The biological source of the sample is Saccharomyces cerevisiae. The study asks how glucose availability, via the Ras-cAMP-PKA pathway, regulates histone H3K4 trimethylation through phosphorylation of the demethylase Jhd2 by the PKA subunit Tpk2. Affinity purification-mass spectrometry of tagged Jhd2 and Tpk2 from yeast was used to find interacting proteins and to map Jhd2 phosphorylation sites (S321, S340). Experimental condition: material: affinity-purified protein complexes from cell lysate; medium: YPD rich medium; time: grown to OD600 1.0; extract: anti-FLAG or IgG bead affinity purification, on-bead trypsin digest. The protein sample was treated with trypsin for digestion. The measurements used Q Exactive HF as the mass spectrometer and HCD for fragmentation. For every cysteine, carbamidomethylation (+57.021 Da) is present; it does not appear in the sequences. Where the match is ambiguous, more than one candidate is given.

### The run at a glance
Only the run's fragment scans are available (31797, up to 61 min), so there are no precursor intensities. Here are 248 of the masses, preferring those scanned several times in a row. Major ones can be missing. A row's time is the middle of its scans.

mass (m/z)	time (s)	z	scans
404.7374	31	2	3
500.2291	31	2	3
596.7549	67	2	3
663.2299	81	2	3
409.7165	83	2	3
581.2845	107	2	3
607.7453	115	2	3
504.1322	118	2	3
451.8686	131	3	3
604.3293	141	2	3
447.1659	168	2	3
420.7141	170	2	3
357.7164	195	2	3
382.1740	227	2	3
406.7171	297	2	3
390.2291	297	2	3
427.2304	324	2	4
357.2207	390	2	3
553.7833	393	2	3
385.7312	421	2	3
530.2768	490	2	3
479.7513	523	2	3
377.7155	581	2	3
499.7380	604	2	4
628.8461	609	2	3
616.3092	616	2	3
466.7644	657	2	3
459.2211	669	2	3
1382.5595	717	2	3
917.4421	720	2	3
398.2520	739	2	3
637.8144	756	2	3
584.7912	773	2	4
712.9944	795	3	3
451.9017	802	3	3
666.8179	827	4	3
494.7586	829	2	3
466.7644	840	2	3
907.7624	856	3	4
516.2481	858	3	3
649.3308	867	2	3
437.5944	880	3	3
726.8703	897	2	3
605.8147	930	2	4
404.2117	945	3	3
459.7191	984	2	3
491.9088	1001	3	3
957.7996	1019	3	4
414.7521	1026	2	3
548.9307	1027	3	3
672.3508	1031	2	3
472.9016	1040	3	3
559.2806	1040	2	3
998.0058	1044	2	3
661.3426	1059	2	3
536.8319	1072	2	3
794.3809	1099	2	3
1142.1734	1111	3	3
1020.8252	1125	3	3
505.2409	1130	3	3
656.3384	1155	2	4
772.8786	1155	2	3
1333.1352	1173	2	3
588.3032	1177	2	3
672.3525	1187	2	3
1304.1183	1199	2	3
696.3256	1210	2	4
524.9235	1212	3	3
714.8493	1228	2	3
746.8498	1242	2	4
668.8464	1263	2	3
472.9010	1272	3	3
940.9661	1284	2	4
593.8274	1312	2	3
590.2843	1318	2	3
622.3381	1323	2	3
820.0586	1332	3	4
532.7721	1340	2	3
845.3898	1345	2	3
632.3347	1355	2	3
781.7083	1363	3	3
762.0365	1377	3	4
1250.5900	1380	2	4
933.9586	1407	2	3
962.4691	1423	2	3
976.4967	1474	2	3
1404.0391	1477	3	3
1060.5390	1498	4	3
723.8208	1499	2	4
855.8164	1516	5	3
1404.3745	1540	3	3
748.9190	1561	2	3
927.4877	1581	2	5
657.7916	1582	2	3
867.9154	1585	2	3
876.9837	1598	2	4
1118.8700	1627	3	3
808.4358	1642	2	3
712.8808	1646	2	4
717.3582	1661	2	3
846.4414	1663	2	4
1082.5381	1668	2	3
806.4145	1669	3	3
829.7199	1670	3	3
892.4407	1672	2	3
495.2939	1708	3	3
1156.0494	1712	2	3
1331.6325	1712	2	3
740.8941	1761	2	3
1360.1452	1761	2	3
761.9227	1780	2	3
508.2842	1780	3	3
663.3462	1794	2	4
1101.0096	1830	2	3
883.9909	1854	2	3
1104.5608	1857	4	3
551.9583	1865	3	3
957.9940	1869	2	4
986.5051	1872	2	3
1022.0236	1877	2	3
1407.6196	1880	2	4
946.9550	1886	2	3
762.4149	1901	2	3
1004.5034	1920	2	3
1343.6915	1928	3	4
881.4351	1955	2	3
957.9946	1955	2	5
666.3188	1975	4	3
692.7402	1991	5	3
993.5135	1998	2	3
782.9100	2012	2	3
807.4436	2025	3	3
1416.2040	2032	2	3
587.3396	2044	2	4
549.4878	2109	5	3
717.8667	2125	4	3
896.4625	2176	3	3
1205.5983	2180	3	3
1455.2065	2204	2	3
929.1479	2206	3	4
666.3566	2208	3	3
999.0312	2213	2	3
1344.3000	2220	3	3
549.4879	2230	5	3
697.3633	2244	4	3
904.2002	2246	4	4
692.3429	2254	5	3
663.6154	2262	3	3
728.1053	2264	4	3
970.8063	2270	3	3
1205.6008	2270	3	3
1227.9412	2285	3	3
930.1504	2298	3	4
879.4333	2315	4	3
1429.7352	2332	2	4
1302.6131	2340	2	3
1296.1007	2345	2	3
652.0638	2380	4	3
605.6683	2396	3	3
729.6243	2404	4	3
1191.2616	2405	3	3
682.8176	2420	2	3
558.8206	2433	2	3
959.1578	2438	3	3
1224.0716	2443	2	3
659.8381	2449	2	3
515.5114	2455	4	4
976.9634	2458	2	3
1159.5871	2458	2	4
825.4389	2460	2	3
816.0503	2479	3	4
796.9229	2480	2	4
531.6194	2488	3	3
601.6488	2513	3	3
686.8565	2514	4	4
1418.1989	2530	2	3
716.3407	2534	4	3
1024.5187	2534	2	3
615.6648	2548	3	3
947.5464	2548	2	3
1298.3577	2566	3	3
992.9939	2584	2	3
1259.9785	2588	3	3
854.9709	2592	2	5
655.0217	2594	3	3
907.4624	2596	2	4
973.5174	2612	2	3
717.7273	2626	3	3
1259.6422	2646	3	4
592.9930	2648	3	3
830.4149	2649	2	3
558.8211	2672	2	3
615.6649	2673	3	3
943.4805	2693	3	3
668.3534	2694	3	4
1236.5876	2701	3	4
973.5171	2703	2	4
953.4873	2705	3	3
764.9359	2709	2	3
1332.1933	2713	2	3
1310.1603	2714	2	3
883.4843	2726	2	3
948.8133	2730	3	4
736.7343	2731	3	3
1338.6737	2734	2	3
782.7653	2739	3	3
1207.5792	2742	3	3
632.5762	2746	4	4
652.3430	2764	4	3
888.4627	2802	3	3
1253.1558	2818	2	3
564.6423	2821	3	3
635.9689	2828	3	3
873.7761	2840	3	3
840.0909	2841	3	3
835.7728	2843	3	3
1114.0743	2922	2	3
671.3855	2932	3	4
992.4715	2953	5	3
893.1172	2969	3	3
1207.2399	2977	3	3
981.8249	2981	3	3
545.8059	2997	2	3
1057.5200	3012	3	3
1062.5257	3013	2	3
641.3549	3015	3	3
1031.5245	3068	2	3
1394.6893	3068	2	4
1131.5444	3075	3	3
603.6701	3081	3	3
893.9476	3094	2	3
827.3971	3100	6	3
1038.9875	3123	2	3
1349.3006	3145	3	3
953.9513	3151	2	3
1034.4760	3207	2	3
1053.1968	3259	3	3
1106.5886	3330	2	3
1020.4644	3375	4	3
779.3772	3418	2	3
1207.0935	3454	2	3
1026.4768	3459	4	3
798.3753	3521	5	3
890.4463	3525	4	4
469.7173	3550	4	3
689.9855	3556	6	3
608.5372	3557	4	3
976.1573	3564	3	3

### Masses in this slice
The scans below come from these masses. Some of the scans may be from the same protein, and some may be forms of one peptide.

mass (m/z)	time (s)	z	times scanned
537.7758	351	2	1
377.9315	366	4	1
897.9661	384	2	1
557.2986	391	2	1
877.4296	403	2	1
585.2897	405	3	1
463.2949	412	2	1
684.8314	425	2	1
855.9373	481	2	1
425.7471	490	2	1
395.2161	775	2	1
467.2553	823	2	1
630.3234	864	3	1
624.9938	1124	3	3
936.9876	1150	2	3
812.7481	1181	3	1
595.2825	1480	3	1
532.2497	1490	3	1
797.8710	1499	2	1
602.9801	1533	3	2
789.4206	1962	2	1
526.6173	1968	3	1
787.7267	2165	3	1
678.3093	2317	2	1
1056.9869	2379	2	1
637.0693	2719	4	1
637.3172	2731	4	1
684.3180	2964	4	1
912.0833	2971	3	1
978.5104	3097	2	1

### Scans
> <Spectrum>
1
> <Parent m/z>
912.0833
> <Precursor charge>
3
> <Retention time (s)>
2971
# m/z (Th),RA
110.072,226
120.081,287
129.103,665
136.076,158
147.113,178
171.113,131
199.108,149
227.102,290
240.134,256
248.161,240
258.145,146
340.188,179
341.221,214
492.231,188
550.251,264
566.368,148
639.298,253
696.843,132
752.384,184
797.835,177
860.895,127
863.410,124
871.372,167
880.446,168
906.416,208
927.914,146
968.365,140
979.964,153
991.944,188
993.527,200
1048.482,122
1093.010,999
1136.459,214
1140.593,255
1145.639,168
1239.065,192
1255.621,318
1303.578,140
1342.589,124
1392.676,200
Best match: KEYEPESTGSSFHDFLQLFDETK (probable, 90%)
Protein: Actin-binding protein (ABP1, P15891)
Fragment assignments: Imm-H (110.072), Imm-F (120.081), y1-H2O (129.103), Imm-Y (136.076), y1 (147.113), int EP-CO (199.108), int EP (227.102), b2-H2O (240.134), y2 (248.161), b2 (258.145), y4 (492.231), b4 (550.251), y5 (639.298), y11++ (696.843), y6 (752.384), b14++ (797.835), y7-NH3 (863.410), b15++ (871.372), y7 (880.446), parent-NH3+++ (906.416), b16++ (927.914), y17++ (979.964), b17++ (991.944), y8 (993.527), b18++ (1048.482), y19++ (1093.010), y9 (1140.593), y21++ (1239.065), y10 (1255.621), y22++ (1303.578), b12 (1342.589), y11 (1392.676)

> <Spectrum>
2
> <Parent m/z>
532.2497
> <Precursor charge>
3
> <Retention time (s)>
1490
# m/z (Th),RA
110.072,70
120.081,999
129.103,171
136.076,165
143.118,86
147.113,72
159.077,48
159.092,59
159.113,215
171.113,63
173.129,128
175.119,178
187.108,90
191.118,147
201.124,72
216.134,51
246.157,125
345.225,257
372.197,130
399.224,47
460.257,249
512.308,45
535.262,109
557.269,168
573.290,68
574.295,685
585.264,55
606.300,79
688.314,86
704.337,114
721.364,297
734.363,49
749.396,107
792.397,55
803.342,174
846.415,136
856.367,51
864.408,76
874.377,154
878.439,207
Best match: SKDELDDAFNDVAR (secure, 98%)
Protein: Uncharacterized protein MRP8 (MRP8, P35719)
Fragment assignments: Imm-F (120.081), int VA-CO (143.118), int VA (171.113), y1 (175.119), b2 (216.134), y2 (246.157), y3 (345.225), y5-NH3 (557.269), b5 (573.290), y5 (574.295), b6 (688.314), y6-NH3 (704.337), y6 (721.364), y7 (792.397), b7 (803.342), b8-H2O (856.367), b8 (874.377)

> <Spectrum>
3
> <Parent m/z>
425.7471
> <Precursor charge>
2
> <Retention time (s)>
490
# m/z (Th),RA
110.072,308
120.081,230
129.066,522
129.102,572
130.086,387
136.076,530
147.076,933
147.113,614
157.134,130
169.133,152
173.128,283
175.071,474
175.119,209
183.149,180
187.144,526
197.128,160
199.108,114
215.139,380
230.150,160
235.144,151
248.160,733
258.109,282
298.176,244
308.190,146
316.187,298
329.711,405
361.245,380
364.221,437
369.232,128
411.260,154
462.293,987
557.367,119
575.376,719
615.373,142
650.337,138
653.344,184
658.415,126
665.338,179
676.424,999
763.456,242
Best match: SSTLTLTK (secure, 99%)
Fragment assignments: y1-H2O (129.102), y1-NH3 (130.086), a2 (147.076), y1 (147.113), b2 (175.071), int TL-CO (187.144), int TL-H2O (197.128), int TL (215.139), y2-H2O (230.150), y2 (248.160), b3-H2O (258.109), int TLT-H2O (298.176), int TLT (316.187), y6-H2O++ (329.711), y3 (361.245), y4 (462.293), y5-H2O (557.367), y5 (575.376), y6-H2O (658.415), y6 (676.424), y7 (763.456)

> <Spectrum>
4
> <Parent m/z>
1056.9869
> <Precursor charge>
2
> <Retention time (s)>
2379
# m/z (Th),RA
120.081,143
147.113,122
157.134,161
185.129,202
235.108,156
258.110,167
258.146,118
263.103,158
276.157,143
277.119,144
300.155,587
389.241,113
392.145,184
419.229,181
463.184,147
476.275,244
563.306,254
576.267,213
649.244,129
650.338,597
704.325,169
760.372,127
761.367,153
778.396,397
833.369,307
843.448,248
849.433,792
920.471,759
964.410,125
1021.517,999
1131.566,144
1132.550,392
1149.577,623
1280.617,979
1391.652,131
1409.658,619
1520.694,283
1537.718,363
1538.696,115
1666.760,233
Best match: ALDFEQEMQTAAQSSSIEK (secure, 99%)
Protein: Actin (ACT1, P60010)
Fragment assignments: Imm-F (120.081), y1 (147.113), a2 (157.134), b2 (185.129), int DF-CO (235.108), int EQ (258.110), y2-H2O (258.146), int DF (263.103), y2 (276.157), int FE (277.119), b3 (300.155), y3 (389.241), int DFE (392.145), y4 (476.275), y5 (563.306), b5 (576.267), y6 (650.338), b6 (704.325), y7-NH3 (761.367), y7 (778.396), b7 (833.369), y8 (849.433), y9 (920.471), b8 (964.410), y10 (1021.517), y11-H2O (1131.566), y11-NH3 (1132.550), y11 (1149.577), y12 (1280.617), y13-H2O (1391.652), y13 (1409.658), y14-NH3 (1520.694), y14 (1537.718), y15 (1666.760)

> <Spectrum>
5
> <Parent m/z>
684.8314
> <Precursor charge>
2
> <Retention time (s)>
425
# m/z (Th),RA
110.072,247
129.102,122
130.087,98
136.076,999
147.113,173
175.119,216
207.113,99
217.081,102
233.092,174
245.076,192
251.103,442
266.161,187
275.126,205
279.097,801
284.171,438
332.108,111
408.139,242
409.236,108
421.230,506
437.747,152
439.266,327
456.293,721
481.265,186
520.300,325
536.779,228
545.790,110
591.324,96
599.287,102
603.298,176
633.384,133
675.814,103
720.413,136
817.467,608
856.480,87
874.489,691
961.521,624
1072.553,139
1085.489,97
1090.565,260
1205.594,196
Best match: YDESGPSIVHHK (secure, 99%)
Protein: Actin (ACT1, P60010)
Fragment assignments: Imm-H (110.072), y1-H2O (129.102), y1-NH3 (130.087), Imm-Y (136.076), y1 (147.113), int ES (217.081), int DE (245.076), a2 (251.103), y2-H2O (266.161), int HH (275.126), b2 (279.097), y2 (284.171), int DES (332.108), b3 (408.139), y7++ (409.236), y3 (421.230), y8++ (437.747), y9++ (481.265), y4 (520.300), y10-H2O++ (536.779), y10++ (545.790), y11++ (603.298), y5 (633.384), y6 (720.413), y7 (817.467), y8-H2O (856.480), y8 (874.489), y9 (961.521), y10-H2O (1072.553), b10 (1085.489), y10 (1090.565), y11 (1205.594)

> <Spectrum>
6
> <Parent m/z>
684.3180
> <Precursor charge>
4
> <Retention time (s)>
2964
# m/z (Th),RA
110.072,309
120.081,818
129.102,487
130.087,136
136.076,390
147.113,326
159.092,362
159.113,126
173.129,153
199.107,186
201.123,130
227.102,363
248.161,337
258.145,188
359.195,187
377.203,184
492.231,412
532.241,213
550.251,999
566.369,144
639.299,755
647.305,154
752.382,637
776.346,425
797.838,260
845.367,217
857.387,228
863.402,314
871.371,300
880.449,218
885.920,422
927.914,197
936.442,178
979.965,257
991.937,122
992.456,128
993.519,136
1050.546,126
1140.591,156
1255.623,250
The same neutral mass as scan 1, at another charge and at about the same time. Recurring here: scan 1's y4, y5, y6, y7, y8, y9, y10 and y17++.
Best match: KEYEPESTGSSFHDFLQLFDETK (secure, 99%)
Protein: Actin-binding protein (ABP1, P15891)
Fragment assignments: Imm-H (110.072), Imm-F (120.081), y1-H2O (129.102), y1-NH3 (130.087), Imm-Y (136.076), y1 (147.113), int EP-CO (199.107), int EP (227.102), y2 (248.161), b2 (258.145), y3-H2O (359.195), y3 (377.203), y4 (492.231), b4-H2O (532.241), b4 (550.251), y5 (639.299), b5 (647.305), y6 (752.382), b6 (776.346), b14++ (797.838), b7-H2O (845.367), b15++ (871.371), y7 (880.449), y15++ (885.920), b16++ (927.914), y16++ (936.442), y17++ (979.965), b17++ (991.937), y8 (993.519), y9 (1140.591), y10 (1255.623)

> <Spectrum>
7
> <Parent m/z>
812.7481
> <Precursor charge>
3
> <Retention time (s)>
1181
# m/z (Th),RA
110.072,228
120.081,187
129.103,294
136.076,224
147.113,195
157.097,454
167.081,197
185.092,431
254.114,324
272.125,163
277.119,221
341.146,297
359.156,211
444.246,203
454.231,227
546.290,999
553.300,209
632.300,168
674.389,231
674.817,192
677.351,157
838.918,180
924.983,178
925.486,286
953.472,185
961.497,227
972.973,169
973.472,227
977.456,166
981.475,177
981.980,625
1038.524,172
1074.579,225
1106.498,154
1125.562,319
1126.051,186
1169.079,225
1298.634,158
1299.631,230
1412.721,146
Best match: FPQTNPANHQQVLANVTQATEK (probable, 90%)
Protein: Delta-1-pyrroline-5-carboxylate dehydrogenase, mitochondrial (PUT2, P07275)
Fragment assignments: Imm-H (110.072), Imm-F (120.081), y1-H2O (129.103), y1 (147.113), b11++ (632.300), y6 (677.351), y17++ (924.983), y17++ M+1 (925.486), y9 (961.497), y10 (1074.579)

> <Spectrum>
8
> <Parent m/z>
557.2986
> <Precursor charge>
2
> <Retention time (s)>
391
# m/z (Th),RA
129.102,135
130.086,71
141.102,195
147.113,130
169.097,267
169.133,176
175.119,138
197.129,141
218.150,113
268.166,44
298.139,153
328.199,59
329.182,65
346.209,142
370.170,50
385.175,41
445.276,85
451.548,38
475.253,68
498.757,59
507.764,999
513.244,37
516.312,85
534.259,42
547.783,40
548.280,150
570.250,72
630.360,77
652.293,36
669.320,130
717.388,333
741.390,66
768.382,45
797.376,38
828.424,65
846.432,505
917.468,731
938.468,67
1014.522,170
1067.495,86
Best match: VPAESNAVQAK (secure, 99%)
Protein: Golgi to ER traffic protein 4 (GET4, Q12125)
Fragment assignments: y1-H2O (129.102), y1-NH3 (130.086), int PA-CO (141.102), y1 (147.113), int PA (169.097), a2 (169.133), b2 (197.129), y2 (218.150), b3 (268.166), int PAE (298.139), y3-H2O (328.199), y3-NH3 (329.182), y3 (346.209), int PAES (385.175), y4 (445.276), y10-H2O++ (498.757), y10++ (507.764), y5 (516.312), int PAESNA (570.250), y6 (630.360), b7-NH3 (652.293), b7 (669.320), y7 (717.388), b8 (768.382), y8-H2O (828.424), y8 (846.432), y9 (917.468), y10 (1014.522)

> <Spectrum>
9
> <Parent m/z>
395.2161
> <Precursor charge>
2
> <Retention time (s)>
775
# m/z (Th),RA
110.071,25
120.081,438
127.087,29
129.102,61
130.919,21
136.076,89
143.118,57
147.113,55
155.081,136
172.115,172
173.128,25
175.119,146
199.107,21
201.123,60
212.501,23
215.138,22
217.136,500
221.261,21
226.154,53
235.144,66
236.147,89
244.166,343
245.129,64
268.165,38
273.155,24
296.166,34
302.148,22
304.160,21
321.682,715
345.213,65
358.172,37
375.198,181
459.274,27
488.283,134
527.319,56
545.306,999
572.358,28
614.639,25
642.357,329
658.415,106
Best match: FPGIAER (secure, 99%)
Protein: Actin (ACT1, P60010)
Fragment assignments: Imm-F (120.081), int PG-CO (127.087), int PG (155.081), y1 (175.119), a2 (217.136), b2 (245.129), int PGI (268.165), y5++ (273.155), b3 (302.148), y2 (304.160), y6++ (321.682), y3-NH3 (358.172), y3 (375.198), y4 (488.283), y5 (545.306), y6 (642.357)

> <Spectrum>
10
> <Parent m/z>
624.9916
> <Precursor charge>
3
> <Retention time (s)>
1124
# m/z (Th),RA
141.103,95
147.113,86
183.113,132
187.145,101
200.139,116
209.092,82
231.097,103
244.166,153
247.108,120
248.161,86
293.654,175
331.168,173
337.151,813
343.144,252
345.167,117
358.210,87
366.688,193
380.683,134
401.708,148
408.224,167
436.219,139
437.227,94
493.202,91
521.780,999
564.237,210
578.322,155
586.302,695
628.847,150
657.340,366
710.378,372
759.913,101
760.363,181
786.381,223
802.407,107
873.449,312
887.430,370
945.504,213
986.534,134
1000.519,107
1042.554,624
Best match: APEEHPVLLTEAPMNPK (secure, 99%)
Protein: Actin (ACT1, P60010)
Fragment assignments: a2 (141.103), y1 (147.113), y2 (244.166), y5++ (293.654), int PMN (343.144), y3 (358.210), b7++ (380.683), b8++ (437.227), int PEEH (493.202), b5 (564.237), y5 (586.302), y6 (657.340), b7 (760.363), y7 (786.381), b8 (873.449), y8 (887.430), b9 (986.534), y9 (1000.519)

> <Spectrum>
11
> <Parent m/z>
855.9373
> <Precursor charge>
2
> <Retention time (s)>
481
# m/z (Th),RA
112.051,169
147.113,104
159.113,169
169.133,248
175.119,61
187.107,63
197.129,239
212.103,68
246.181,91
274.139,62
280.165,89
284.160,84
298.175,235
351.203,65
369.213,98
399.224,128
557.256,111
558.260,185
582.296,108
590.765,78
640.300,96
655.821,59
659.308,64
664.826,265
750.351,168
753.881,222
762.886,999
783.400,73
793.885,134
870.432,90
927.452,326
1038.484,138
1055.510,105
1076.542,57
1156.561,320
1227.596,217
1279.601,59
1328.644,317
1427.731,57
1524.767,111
Best match: SVPVTATQGSGHEDVVK (secure, 99%)
Protein: Uncharacterized protein YHR097C (YHR097C, P38809)
Fragment assignments: y1 (147.113), a2 (159.113), int VP-CO (169.133), b2 (187.107), int VP (197.129), y2 (246.181), int TAT (274.139), int PVT-H2O (280.165), b3 (284.160), int PVT (298.175), int PVTA (369.213), y13-H2O++ (655.821), y13++ (664.826), y15-H2O++ (753.881), y15++ (762.886), y7 (783.400), y8 (870.432), y9 (927.452), y10-NH3 (1038.484), y10 (1055.510), y11 (1156.561), y12 (1227.596), y13 (1328.644), y15 (1524.767)

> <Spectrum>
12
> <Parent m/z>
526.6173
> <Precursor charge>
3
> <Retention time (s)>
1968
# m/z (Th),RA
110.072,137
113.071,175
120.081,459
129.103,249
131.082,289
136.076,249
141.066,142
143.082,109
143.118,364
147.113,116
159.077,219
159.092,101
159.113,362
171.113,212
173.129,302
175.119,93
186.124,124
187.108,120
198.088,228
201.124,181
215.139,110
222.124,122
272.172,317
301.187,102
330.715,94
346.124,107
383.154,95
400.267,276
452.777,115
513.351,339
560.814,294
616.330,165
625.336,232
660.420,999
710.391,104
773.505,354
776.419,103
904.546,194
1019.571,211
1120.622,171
Best match: GTGLETDMIFLKPR (secure, 99%)
Protein: Nuclear polyadenylated RNA-binding protein 3 (NAB3, P38996)
Fragment assignments: Imm-F (120.081), a2 (131.082), b2-H2O (141.066), int GL-CO (143.118), b2 (159.077), int GL (171.113), y1 (175.119), b3-H2O (198.088), y2 (272.172), y5++ (330.715), int ETD (346.124), y3 (400.267), y7++ (452.777), y4 (513.351), y9++ (560.814), y10-H2O++ (616.330), y10++ (625.336), y5 (660.420), y12++ (710.391), y6 (773.505), y7 (904.546), y8 (1019.571), y9 (1120.622)

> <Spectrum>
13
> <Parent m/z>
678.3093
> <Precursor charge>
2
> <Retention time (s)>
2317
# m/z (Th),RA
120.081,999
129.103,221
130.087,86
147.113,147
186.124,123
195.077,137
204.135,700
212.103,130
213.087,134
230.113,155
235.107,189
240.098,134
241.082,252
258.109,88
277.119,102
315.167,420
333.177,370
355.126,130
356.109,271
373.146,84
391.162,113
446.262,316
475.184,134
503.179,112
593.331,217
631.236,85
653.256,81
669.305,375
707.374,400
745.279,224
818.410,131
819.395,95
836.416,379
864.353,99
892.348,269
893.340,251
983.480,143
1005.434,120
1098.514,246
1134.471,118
Best match: QEDFENFLEGK (secure, 99%)
Protein: Uncharacterized protein MRP8 (MRP8, P35719)
Fragment assignments: Imm-F (120.081), y1-H2O (129.103), y1-NH3 (130.087), y1 (147.113), y2-H2O (186.124), y2 (204.135), a2 (230.113), b2-H2O (240.098), b2-NH3 (241.082), b2 (258.109), int FE (277.119), y3-H2O (315.167), y3 (333.177), b3-H2O (355.126), b3-NH3 (356.109), int FEN (391.162), y4 (446.262), b4-NH3 (503.179), y5 (593.331), b5-H2O (631.236), parent-H2O++ (669.305), y6 (707.374), b6-H2O (745.279), y7-H2O (818.410), y7-NH3 (819.395), y7 (836.416), b7-H2O (892.348), b7-NH3 (893.340), y8 (983.480), b8-H2O (1005.434), y9 (1098.514), b9-H2O (1134.471)

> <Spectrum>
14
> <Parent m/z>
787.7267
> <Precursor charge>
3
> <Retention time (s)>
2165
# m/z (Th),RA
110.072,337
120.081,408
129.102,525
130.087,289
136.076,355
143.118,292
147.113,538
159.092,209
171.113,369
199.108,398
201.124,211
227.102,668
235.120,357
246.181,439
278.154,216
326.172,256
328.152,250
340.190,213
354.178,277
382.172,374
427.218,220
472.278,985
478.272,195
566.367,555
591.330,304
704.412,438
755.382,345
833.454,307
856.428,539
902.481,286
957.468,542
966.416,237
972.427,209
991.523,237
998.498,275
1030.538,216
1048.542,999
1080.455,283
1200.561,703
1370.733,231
Best match: HPSVLGLESAGIDQTTYNSIMK (secure, 99%)
Protein: Actin (ACT1, P60010)
Fragment assignments: Imm-H (110.072), y1-H2O (129.102), y1-NH3 (130.087), Imm-Y (136.076), int LG-CO (143.118), y1 (147.113), int LG (171.113), int SI (201.124), b2 (235.120), y2 (278.154), y4 (478.272), b6 (591.330), b7 (704.412), y6 (755.382), b8 (833.454), y7 (856.428), b9-H2O (902.481), y8 (957.468), b10 (991.523), b11-H2O (1030.538), b11 (1048.542), y10 (1200.561)

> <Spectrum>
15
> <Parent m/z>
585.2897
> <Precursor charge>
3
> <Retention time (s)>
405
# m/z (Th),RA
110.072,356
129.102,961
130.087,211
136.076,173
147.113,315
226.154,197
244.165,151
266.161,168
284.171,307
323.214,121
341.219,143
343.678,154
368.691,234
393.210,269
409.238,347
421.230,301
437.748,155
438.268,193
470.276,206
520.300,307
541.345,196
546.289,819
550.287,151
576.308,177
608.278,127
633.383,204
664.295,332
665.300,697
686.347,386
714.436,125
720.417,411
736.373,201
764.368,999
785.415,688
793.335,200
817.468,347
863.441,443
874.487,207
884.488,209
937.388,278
Compared with scan 5, this peptide measures about 385.20 Da heavier. Recurring here: that scan's y3, y4, y5, y6, y7, y7++, y8 and y8++. Shifted by that mass: scan 5's b2 to 664.295 (b5 here), b3 to 793.335 (b6 here).
Best match: KQEYDESGPSIVHHK (secure, 99%)
Protein: Actin (ACT1, P60010)
Fragment assignments: Imm-H (110.072), y1-H2O (129.102), y1-NH3 (130.087), Imm-Y (136.076), y1 (147.113), y2-H2O (266.161), y2 (284.171), y7++ (409.238), y3 (421.230), y8++ (437.748), y4 (520.300), y5 (633.383), b5 (664.295), y6 (720.417), b6 (793.335), y7 (817.468), y8 (874.487), b8 (937.388)

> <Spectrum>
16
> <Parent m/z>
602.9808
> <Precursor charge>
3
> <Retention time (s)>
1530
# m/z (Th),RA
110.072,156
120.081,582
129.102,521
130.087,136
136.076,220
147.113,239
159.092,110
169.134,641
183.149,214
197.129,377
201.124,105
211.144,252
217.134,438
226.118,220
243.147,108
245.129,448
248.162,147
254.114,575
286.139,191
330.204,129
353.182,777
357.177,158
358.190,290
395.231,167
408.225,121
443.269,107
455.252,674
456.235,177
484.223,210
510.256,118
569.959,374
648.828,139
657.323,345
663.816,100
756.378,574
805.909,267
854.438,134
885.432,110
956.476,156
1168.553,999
Best match: VPVTNKPDAEVFDFTK (secure, 99%)
Protein: AMP deaminase (AMD1, P15274)
Fragment assignments: Imm-F (120.081), y1-H2O (129.102), y1-NH3 (130.087), y1 (147.113), a2 (169.134), b2 (197.129), int VT (201.124), int NK (243.147), y2 (248.162), y3 (395.231), y4 (510.256), y15+++ (569.959), y11++ (648.828), y5 (657.323), y14++ (805.909), y15++ (854.438), y7 (885.432), y8 (956.476), y10 (1168.553)

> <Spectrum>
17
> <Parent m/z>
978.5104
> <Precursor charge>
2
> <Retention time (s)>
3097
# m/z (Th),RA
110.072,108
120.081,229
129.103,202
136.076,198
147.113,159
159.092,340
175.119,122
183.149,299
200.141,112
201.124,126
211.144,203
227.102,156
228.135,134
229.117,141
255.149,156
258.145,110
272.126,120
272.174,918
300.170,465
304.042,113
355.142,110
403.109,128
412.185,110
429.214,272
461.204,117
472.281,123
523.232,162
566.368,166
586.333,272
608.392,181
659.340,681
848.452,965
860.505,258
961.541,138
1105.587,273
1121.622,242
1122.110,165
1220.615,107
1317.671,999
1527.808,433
Best match: WLEPLPDGSLPSFEIQK (secure, 99%)
Protein: Transcription factor SPN1 (SPN1, Q06505)
Fragment assignments: Imm-F (120.081), y1-H2O (129.103), y1 (147.113), Imm-W (159.092), int PL-CO (183.149), int SL (201.124), int PL (211.144), int EP (227.102), y2-NH3 (258.145), a2 (272.174), b2 (300.170), b3 (429.214), int PSFE (461.204), y12++ (659.340), y7 (848.452), y8 (961.541), y10 (1105.587), y11 (1220.615), y12 (1317.671), y14 (1527.808)

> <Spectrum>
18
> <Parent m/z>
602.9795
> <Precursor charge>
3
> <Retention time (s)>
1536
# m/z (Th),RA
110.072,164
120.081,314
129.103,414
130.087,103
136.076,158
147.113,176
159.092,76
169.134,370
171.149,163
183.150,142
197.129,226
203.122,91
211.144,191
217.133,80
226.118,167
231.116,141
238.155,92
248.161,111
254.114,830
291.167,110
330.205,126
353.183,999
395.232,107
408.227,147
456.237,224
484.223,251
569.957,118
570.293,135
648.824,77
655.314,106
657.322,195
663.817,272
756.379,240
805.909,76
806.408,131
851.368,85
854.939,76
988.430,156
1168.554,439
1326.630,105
The same precursor as scan 16 and at about the same time. Shared peaks include scan 16's y1, y2, y3, y5, y10, y11++, y14++ and y15+++.
Best match: VPVTNKPDAEVFDFTK (secure, 99%)
Protein: AMP deaminase (AMD1, P15274)
Fragment assignments: Imm-F (120.081), y1-H2O (129.103), y1-NH3 (130.087), y1 (147.113), a2 (169.134), b2 (197.129), y2 (248.161), y3 (395.232), y15+++ (569.957), y15+++ M+1 (570.293), y11++ (648.824), y5 (657.322), y14++ (805.909), y14++ M+1 (806.408), y10 (1168.554)

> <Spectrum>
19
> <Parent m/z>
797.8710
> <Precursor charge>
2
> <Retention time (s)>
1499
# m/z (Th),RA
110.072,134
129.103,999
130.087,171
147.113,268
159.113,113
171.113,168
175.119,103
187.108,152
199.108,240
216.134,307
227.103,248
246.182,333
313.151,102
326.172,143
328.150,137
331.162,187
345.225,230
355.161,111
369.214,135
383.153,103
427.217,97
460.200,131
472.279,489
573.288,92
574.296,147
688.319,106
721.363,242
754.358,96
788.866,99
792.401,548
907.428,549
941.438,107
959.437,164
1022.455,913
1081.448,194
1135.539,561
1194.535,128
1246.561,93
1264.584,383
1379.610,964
Same neutral mass as scan 2, in a different charge state and at about the same time. Shared peaks include that scan's b2, b5, b6, y1, y3, y5, y6 and y7.
Best match: SKDELDDAFNDVAR (secure, 99%)
Protein: Uncharacterized protein MRP8 (MRP8, P35719)
Fragment assignments: int VA (171.113), y1 (175.119), b2-NH3 (199.108), b2 (216.134), b3-H2O (313.151), b3 (331.162), y3 (345.225), b4 (460.200), b5 (573.288), y5 (574.296), b6 (688.319), y6 (721.363), y13++ (754.358), parent-H2O++ (788.866), y7 (792.401), y8 (907.428), y9 (1022.455), y10 (1135.539), y11-H2O (1246.561), y11 (1264.584), y12 (1379.610)

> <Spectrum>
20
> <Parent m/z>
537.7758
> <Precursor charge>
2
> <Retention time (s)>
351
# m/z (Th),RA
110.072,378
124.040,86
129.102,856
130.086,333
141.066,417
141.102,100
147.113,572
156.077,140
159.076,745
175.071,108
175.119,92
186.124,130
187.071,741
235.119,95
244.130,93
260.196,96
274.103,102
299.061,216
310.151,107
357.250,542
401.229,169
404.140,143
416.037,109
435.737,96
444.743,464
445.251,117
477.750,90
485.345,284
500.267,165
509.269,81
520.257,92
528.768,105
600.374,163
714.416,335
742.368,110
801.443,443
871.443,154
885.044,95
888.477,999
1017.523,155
Best match: GESSNDKPLK (secure, 99%)
Protein: ATP-dependent (S)-NAD(P)H-hydrate dehydratase (NNR2, P36059)
Fragment assignments: y1-H2O (129.102), y1-NH3 (130.086), y1 (147.113), a2 (159.076), int SS (175.071), b2 (187.071), int DK (244.130), y2 (260.196), b3 (274.103), y3 (357.250), y7++ (401.229), int SSND (404.140), y8-H2O++ (435.737), y8++ (444.743), y4 (485.345), y9++ (509.269), parent-H2O++ (528.768), y5 (600.374), y6 (714.416), y7 (801.443), y8-NH3 (871.443), y8 (888.477), y9 (1017.523)

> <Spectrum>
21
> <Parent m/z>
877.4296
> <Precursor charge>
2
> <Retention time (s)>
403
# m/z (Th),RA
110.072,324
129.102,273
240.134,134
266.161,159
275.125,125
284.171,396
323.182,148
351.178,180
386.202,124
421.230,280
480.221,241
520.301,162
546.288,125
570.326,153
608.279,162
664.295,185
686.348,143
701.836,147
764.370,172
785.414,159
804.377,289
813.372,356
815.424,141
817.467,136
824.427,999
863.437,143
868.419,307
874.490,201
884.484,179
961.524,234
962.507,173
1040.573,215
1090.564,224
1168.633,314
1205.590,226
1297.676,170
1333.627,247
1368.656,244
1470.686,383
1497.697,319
Same neutral mass as scan 15, in a different charge state and at about the same time. The peaks in common include scan 15's b5, y2, y3, y4, y7 and y8.
Best match: KQEYDESGPSIVHHK (secure, 99%)
Protein: Actin (ACT1, P60010)
Fragment assignments: Imm-H (110.072), y1-H2O (129.102), b2-NH3 (240.134), y2-H2O (266.161), int HH (275.125), y2 (284.171), b3 (386.202), y3 (421.230), y4 (520.301), b5 (664.295), b14++ (804.377), y7 (817.467), parent-H2O++ (868.419), y8 (874.490), y9 (961.524), y10 (1090.564), y11 (1205.590), b12 (1333.627), y12 (1368.656), b13 (1470.686), y13 (1497.697)

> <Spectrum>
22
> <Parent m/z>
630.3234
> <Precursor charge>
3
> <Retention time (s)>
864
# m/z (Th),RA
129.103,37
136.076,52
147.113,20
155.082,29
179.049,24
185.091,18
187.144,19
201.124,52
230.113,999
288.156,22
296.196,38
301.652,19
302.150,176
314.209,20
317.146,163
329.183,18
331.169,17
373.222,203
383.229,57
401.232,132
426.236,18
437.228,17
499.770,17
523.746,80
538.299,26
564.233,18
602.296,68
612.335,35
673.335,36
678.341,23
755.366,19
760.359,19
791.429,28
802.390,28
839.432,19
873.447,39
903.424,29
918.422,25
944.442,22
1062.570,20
Relative to scan 10, this peptide measures about 16.00 Da heavier. Shared peaks include that scan's b7, b8, b8++ and y1. Shifted by that mass, divided by the ion's charge: that scan's y5 to 602.296, y5++ to 301.652, y6 to 673.335, y8 to 903.424.
Best match: APEEHPVLLTEAPM(ox)NPK (probable, 90%)
Protein: Actin (ACT1, P60010)
Fragment assignments: y1-H2O (129.103), y1 (147.113), y5++ (301.652), b8++ (437.228), y5-CH4SO (538.299), y5 (602.296), y6 (673.335), b7 (760.359), b8 (873.447), y8 (903.424)

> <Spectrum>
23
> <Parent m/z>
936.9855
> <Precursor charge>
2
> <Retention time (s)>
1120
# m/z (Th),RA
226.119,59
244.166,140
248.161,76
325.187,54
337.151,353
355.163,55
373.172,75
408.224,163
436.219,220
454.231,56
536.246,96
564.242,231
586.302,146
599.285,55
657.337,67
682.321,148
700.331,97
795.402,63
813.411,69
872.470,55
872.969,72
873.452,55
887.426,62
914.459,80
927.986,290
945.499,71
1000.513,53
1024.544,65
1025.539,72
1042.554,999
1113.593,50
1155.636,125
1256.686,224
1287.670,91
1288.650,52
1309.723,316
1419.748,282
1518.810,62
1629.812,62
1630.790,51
Same neutral mass as scan 10, at another charge and at about the same time. The peaks in common include that scan's b5, b8, y2, y5, y6, y8 and y9.
Best match: APEEHPVLLTEAPMNPK (probable, 90%)
Protein: Actin (ACT1, P60010)
Fragment assignments: y2 (244.166), a5 (536.246), b5 (564.242), y5 (586.302), y6 (657.337), b8 (873.452), y8 (887.426), parent-H2O++ (927.986), y9 (1000.513), y10 (1113.593), b12 (1287.670), y12 (1309.723), b15 (1629.812)

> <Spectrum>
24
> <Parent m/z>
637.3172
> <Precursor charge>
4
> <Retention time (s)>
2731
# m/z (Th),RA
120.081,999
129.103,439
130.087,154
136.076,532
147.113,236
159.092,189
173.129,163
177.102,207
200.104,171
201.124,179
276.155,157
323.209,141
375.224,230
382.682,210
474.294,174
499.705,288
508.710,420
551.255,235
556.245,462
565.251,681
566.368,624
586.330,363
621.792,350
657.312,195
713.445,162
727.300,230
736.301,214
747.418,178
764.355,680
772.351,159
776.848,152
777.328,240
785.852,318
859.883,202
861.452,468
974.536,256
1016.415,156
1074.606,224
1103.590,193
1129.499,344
Best match: KGDSHSEMGSLIAQELNCIVVEK at M+2 (secure, 99%)
Protein: ATP-dependent (S)-NAD(P)H-hydrate dehydratase (NNR2, P36059)
Fragment assignments: y1-H2O (129.103), y1-NH3 (130.087), y1 (147.113), int SL-CO (173.129), int AQ (200.104), int SL (201.124), y2 (276.155), y3 (375.224), y4 (474.294), b10-H2O++ (499.705), b10++ (508.710), b11-H2O++ (556.245), b11++ (565.251), b12++ (621.792), b13++ (657.312), y6 (747.418), b15-H2O++ (776.848), b15++ (785.852), y7 (861.452), y8 (974.536), b10 (1016.415), y9 (1103.590), b11 (1129.499)

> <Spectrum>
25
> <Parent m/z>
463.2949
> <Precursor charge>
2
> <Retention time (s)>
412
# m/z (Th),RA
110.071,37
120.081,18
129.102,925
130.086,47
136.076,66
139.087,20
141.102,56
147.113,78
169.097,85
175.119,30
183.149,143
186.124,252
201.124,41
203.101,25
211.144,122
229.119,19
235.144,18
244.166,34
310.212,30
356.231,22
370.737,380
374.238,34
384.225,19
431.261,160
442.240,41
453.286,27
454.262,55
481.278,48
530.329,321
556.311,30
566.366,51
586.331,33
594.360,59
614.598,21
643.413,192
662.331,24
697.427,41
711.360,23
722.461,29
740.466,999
Best match: GKPLVGGGIK (secure, 99%)
Protein: Translation machinery-associated protein 7 (TMA7, Q3E764)
Fragment assignments: y1-H2O (129.102), y1-NH3 (130.086), y1 (147.113), b2-NH3 (169.097), int PL-CO (183.149), b2 (186.124), int PL (211.144), int PLV (310.212), y4-H2O (356.231), y8++ (370.737), y4 (374.238), y5 (431.261), int PLVGGG (481.278), y6 (530.329), y7 (643.413), y8 (740.466)

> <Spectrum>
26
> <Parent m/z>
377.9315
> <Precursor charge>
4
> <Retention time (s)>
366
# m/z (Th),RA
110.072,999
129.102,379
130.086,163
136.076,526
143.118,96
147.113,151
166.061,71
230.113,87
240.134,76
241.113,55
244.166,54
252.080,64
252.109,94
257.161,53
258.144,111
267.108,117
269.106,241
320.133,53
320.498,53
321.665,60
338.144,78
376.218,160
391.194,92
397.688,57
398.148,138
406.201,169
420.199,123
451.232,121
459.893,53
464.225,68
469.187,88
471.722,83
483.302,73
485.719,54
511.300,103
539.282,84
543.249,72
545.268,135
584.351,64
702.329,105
Best match: MHEALHNHYTQK (secure, 99%)
Fragment assignments: Imm-H (110.072), y1-H2O (129.102), y1-NH3 (130.086), Imm-Y (136.076), y1 (147.113), int TQ (230.113), a2 (241.113), int HN (252.109), y2-H2O (257.161), y2-NH3 (258.144), int HE (267.108), b2 (269.106), int HEA-H2O (320.133), int HEA (338.144), y3 (376.218), b3 (398.148), int HEAL (451.232), y11+++ (459.893), y7++ (464.225), b4 (469.187), b8++ (485.719), y4 (539.282)

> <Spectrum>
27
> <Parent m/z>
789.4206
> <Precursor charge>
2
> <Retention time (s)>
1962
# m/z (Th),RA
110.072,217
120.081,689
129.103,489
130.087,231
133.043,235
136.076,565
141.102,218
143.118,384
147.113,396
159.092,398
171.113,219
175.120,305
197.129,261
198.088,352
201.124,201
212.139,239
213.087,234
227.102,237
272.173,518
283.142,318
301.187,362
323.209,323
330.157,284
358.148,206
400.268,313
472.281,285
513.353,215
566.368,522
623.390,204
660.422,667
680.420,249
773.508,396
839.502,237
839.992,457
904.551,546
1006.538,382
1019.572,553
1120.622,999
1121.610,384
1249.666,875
Same neutral mass as scan 12, at another charge and at about the same time. Recurring here: that scan's y2, y3, y4, y5, y6, y7, y8 and y9.
Best match: GTGLETDMIFLKPR (secure, 99%)
Protein: Nuclear polyadenylated RNA-binding protein 3 (NAB3, P38996)
Fragment assignments: Imm-F (120.081), int GL-CO (143.118), int GL (171.113), y1 (175.120), b3-H2O (198.088), y2 (272.173), y3 (400.268), y4 (513.353), y5 (660.422), y6 (773.508), y7 (904.551), y8 (1019.572), y9 (1120.622), y10 (1249.666)

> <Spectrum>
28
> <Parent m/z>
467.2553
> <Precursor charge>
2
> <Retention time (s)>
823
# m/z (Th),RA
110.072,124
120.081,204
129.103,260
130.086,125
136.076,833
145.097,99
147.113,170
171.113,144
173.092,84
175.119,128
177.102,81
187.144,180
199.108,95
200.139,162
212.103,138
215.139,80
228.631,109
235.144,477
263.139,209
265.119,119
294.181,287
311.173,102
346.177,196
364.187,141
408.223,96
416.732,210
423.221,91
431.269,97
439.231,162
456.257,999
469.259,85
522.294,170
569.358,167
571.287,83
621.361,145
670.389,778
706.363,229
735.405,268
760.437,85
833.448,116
Best match: TPNVVEFK (secure, 99%)
Protein: ATP-dependent (S)-NAD(P)H-hydrate dehydratase (NNR2, P36059)
Fragment assignments: Imm-F (120.081), y1-H2O (129.103), y1-NH3 (130.086), y1 (147.113), a2 (171.113), b2 (199.108), y2 (294.181), int PNV (311.173), y7-NH3++ (408.223), y7++ (416.732), y3 (423.221), y4 (522.294), y5 (621.361), y6 (735.405)

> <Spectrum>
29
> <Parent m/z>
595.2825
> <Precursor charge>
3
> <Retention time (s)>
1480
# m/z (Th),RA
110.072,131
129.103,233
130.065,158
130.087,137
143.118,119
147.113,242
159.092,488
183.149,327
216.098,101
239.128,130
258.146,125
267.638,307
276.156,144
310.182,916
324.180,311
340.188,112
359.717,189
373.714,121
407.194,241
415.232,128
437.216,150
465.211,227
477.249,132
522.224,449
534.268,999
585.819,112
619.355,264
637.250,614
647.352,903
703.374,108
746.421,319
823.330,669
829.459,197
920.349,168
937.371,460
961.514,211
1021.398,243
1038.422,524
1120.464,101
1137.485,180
Best match: PIEHGIVTNWDDMEK (secure, 99%)
Protein: Actin (ACT1, P60010)
Fragment assignments: Imm-H (110.072), y1-H2O (129.103), y1-NH3 (130.087), y1 (147.113), Imm-W (159.092), a2 (183.149), int TN (216.098), b4++ (239.128), y2-H2O (258.146), b5++ (267.638), y2 (276.156), b6++ (324.180), b3 (340.188), b7++ (373.714), y3 (407.194), b8-H2O++ (415.232), int IEHG (437.216), b4 (477.249), y4 (522.224), b5 (534.268), a6 (619.355), y5 (637.250), b6 (647.352), b7 (746.421), y6 (823.330), b8-H2O (829.459), y7-NH3 (920.349), y7 (937.371), b9 (961.514), y8-NH3 (1021.398), y8 (1038.422), y9-NH3 (1120.464), y9 (1137.485)

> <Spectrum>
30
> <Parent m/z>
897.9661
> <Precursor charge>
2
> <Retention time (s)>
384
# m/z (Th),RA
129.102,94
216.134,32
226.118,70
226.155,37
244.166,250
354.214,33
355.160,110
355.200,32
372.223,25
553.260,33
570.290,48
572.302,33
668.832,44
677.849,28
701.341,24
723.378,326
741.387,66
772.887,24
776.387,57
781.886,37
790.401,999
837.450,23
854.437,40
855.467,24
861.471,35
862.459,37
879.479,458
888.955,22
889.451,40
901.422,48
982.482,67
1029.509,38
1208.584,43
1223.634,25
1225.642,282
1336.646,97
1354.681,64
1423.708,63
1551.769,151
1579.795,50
Best match: SKPQEPVKAEEAEQPK (secure, 99%)
Protein: Actin-binding protein (ABP1, P15891)
Fragment assignments: y1-H2O (129.102), b2 (216.134), int PQ (226.118), y2-H2O (226.155), y2 (244.166), y3-H2O (354.214), int PQE (355.160), y3-NH3 (355.200), y3 (372.223), b5-NH3 (553.260), b5 (570.290), y5 (572.302), y12-H2O++ (668.832), y12++ (677.849), y6 (701.341), b14++ (776.387), y14-NH3++ (781.886), y14++ (790.401), y15++ (854.437), parent-H2O++ (888.955), parent-NH3++ (889.451), y8 (901.422), y9 (1029.509), b11 (1223.634), y11 (1225.642), y12 (1354.681), b13 (1423.708), b14 (1551.769), y14 (1579.795)

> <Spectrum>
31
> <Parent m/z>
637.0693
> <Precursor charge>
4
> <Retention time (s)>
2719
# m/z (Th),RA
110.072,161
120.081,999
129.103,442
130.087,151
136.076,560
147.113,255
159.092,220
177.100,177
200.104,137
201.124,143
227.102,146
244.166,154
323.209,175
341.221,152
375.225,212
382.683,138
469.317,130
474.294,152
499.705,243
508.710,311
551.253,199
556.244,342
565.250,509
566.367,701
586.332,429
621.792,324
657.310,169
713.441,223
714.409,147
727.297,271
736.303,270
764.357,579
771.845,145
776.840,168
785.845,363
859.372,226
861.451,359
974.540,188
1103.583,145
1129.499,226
Best match: KGDSHSEMGSLIAQELNCIVVEK at M+1 (probable, 90%)
Protein: ATP-dependent (S)-NAD(P)H-hydrate dehydratase (NNR2, P36059)
Fragment assignments: Imm-H (110.072), y1-H2O (129.103), y1-NH3 (130.087), y1 (147.113), y3 (375.225), y4 (474.294), b10-H2O++ (499.705), b10++ (508.710), b11-H2O++ (556.244), b11++ (565.250), b12++ (621.792), b13++ (657.310), y7 (861.451), y8 (974.540), y9 (1103.583), b11 (1129.499)

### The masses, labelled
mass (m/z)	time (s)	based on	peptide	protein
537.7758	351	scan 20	GESSNDKPLK	NNR2
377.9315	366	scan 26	MHEALHNHYTQK	-
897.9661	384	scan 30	SKPQEPVKAEEAEQPK	ABP1
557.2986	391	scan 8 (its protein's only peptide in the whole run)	VPAESNAVQAK	GET4 (rests on one peptide)
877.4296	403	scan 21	KQEYDESGPSIVHHK	ACT1
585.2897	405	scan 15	KQEYDESGPSIVHHK	ACT1
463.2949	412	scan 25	GKPLVGGGIK	TMA7
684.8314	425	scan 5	YDESGPSIVHHK	ACT1
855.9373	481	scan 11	SVPVTATQGSGHEDVVK	YHR097C
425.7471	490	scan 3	SSTLTLTK	-
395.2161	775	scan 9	FPGIAER	ACT1
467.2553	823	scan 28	TPNVVEFK	NNR2
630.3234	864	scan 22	APEEHPVLLTEAPM(ox)NPK	ACT1
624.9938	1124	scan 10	APEEHPVLLTEAPMNPK	ACT1
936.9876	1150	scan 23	APEEHPVLLTEAPMNPK	ACT1
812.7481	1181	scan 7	FPQTNPANHQQVLANVTQATEK	PUT2
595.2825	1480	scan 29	PIEHGIVTNWDDMEK	ACT1
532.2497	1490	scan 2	SKDELDDAFNDVAR	MRP8
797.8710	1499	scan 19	SKDELDDAFNDVAR	MRP8
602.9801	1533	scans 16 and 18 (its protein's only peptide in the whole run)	VPVTNKPDAEVFDFTK	AMD1 (rests on one peptide)
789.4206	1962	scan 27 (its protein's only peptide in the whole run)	GTGLETDMIFLKPR	NAB3 (rests on one peptide)
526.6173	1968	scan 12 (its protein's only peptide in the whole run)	GTGLETDMIFLKPR	NAB3 (rests on one peptide)
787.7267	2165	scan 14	HPSVLGLESAGIDQTTYNSIMK	ACT1
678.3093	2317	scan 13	QEDFENFLEGK	MRP8
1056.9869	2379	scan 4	ALDFEQEMQTAAQSSSIEK	ACT1
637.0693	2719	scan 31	KGDSHSEMGSLIAQELNCIVVEK at M+1	NNR2
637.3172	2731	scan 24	KGDSHSEMGSLIAQELNCIVVEK at M+2	NNR2
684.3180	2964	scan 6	KEYEPESTGSSFHDFLQLFDETK	ABP1
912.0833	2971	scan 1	KEYEPESTGSSFHDFLQLFDETK	ABP1
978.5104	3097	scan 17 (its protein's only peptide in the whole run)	WLEPLPDGSLPSFEIQK	SPN1 (rests on one peptide)

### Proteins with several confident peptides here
- Scans 1, 6 and 30: 2 peptides of Actin-binding protein (ABP1, P15891). These scans cover residues 41-63 and 394-409 of its 592 residues.
- Scans 2, 13 and 19: 2 peptides of Uncharacterized protein MRP8 (MRP8, P35719). These scans cover residues 161-171 and 193-206 of its 219 residues.
- Scans 4, 5, 9, 10, 14, 15, 21, 22, 23 and 29: 7 peptides of Actin (ACT1, P60010). These scans cover residues 70-84, 97-113, 220-238, 263-284, 306-312 and 359-373 of its 375 residues.
- Scans 20, 24, 28 and 31: 3 peptides of ATP-dependent (S)-NAD(P)H-hydrate dehydratase (NNR2, P36059). These scans cover residues 180-187, 196-218 and 278-287 of its 337 residues.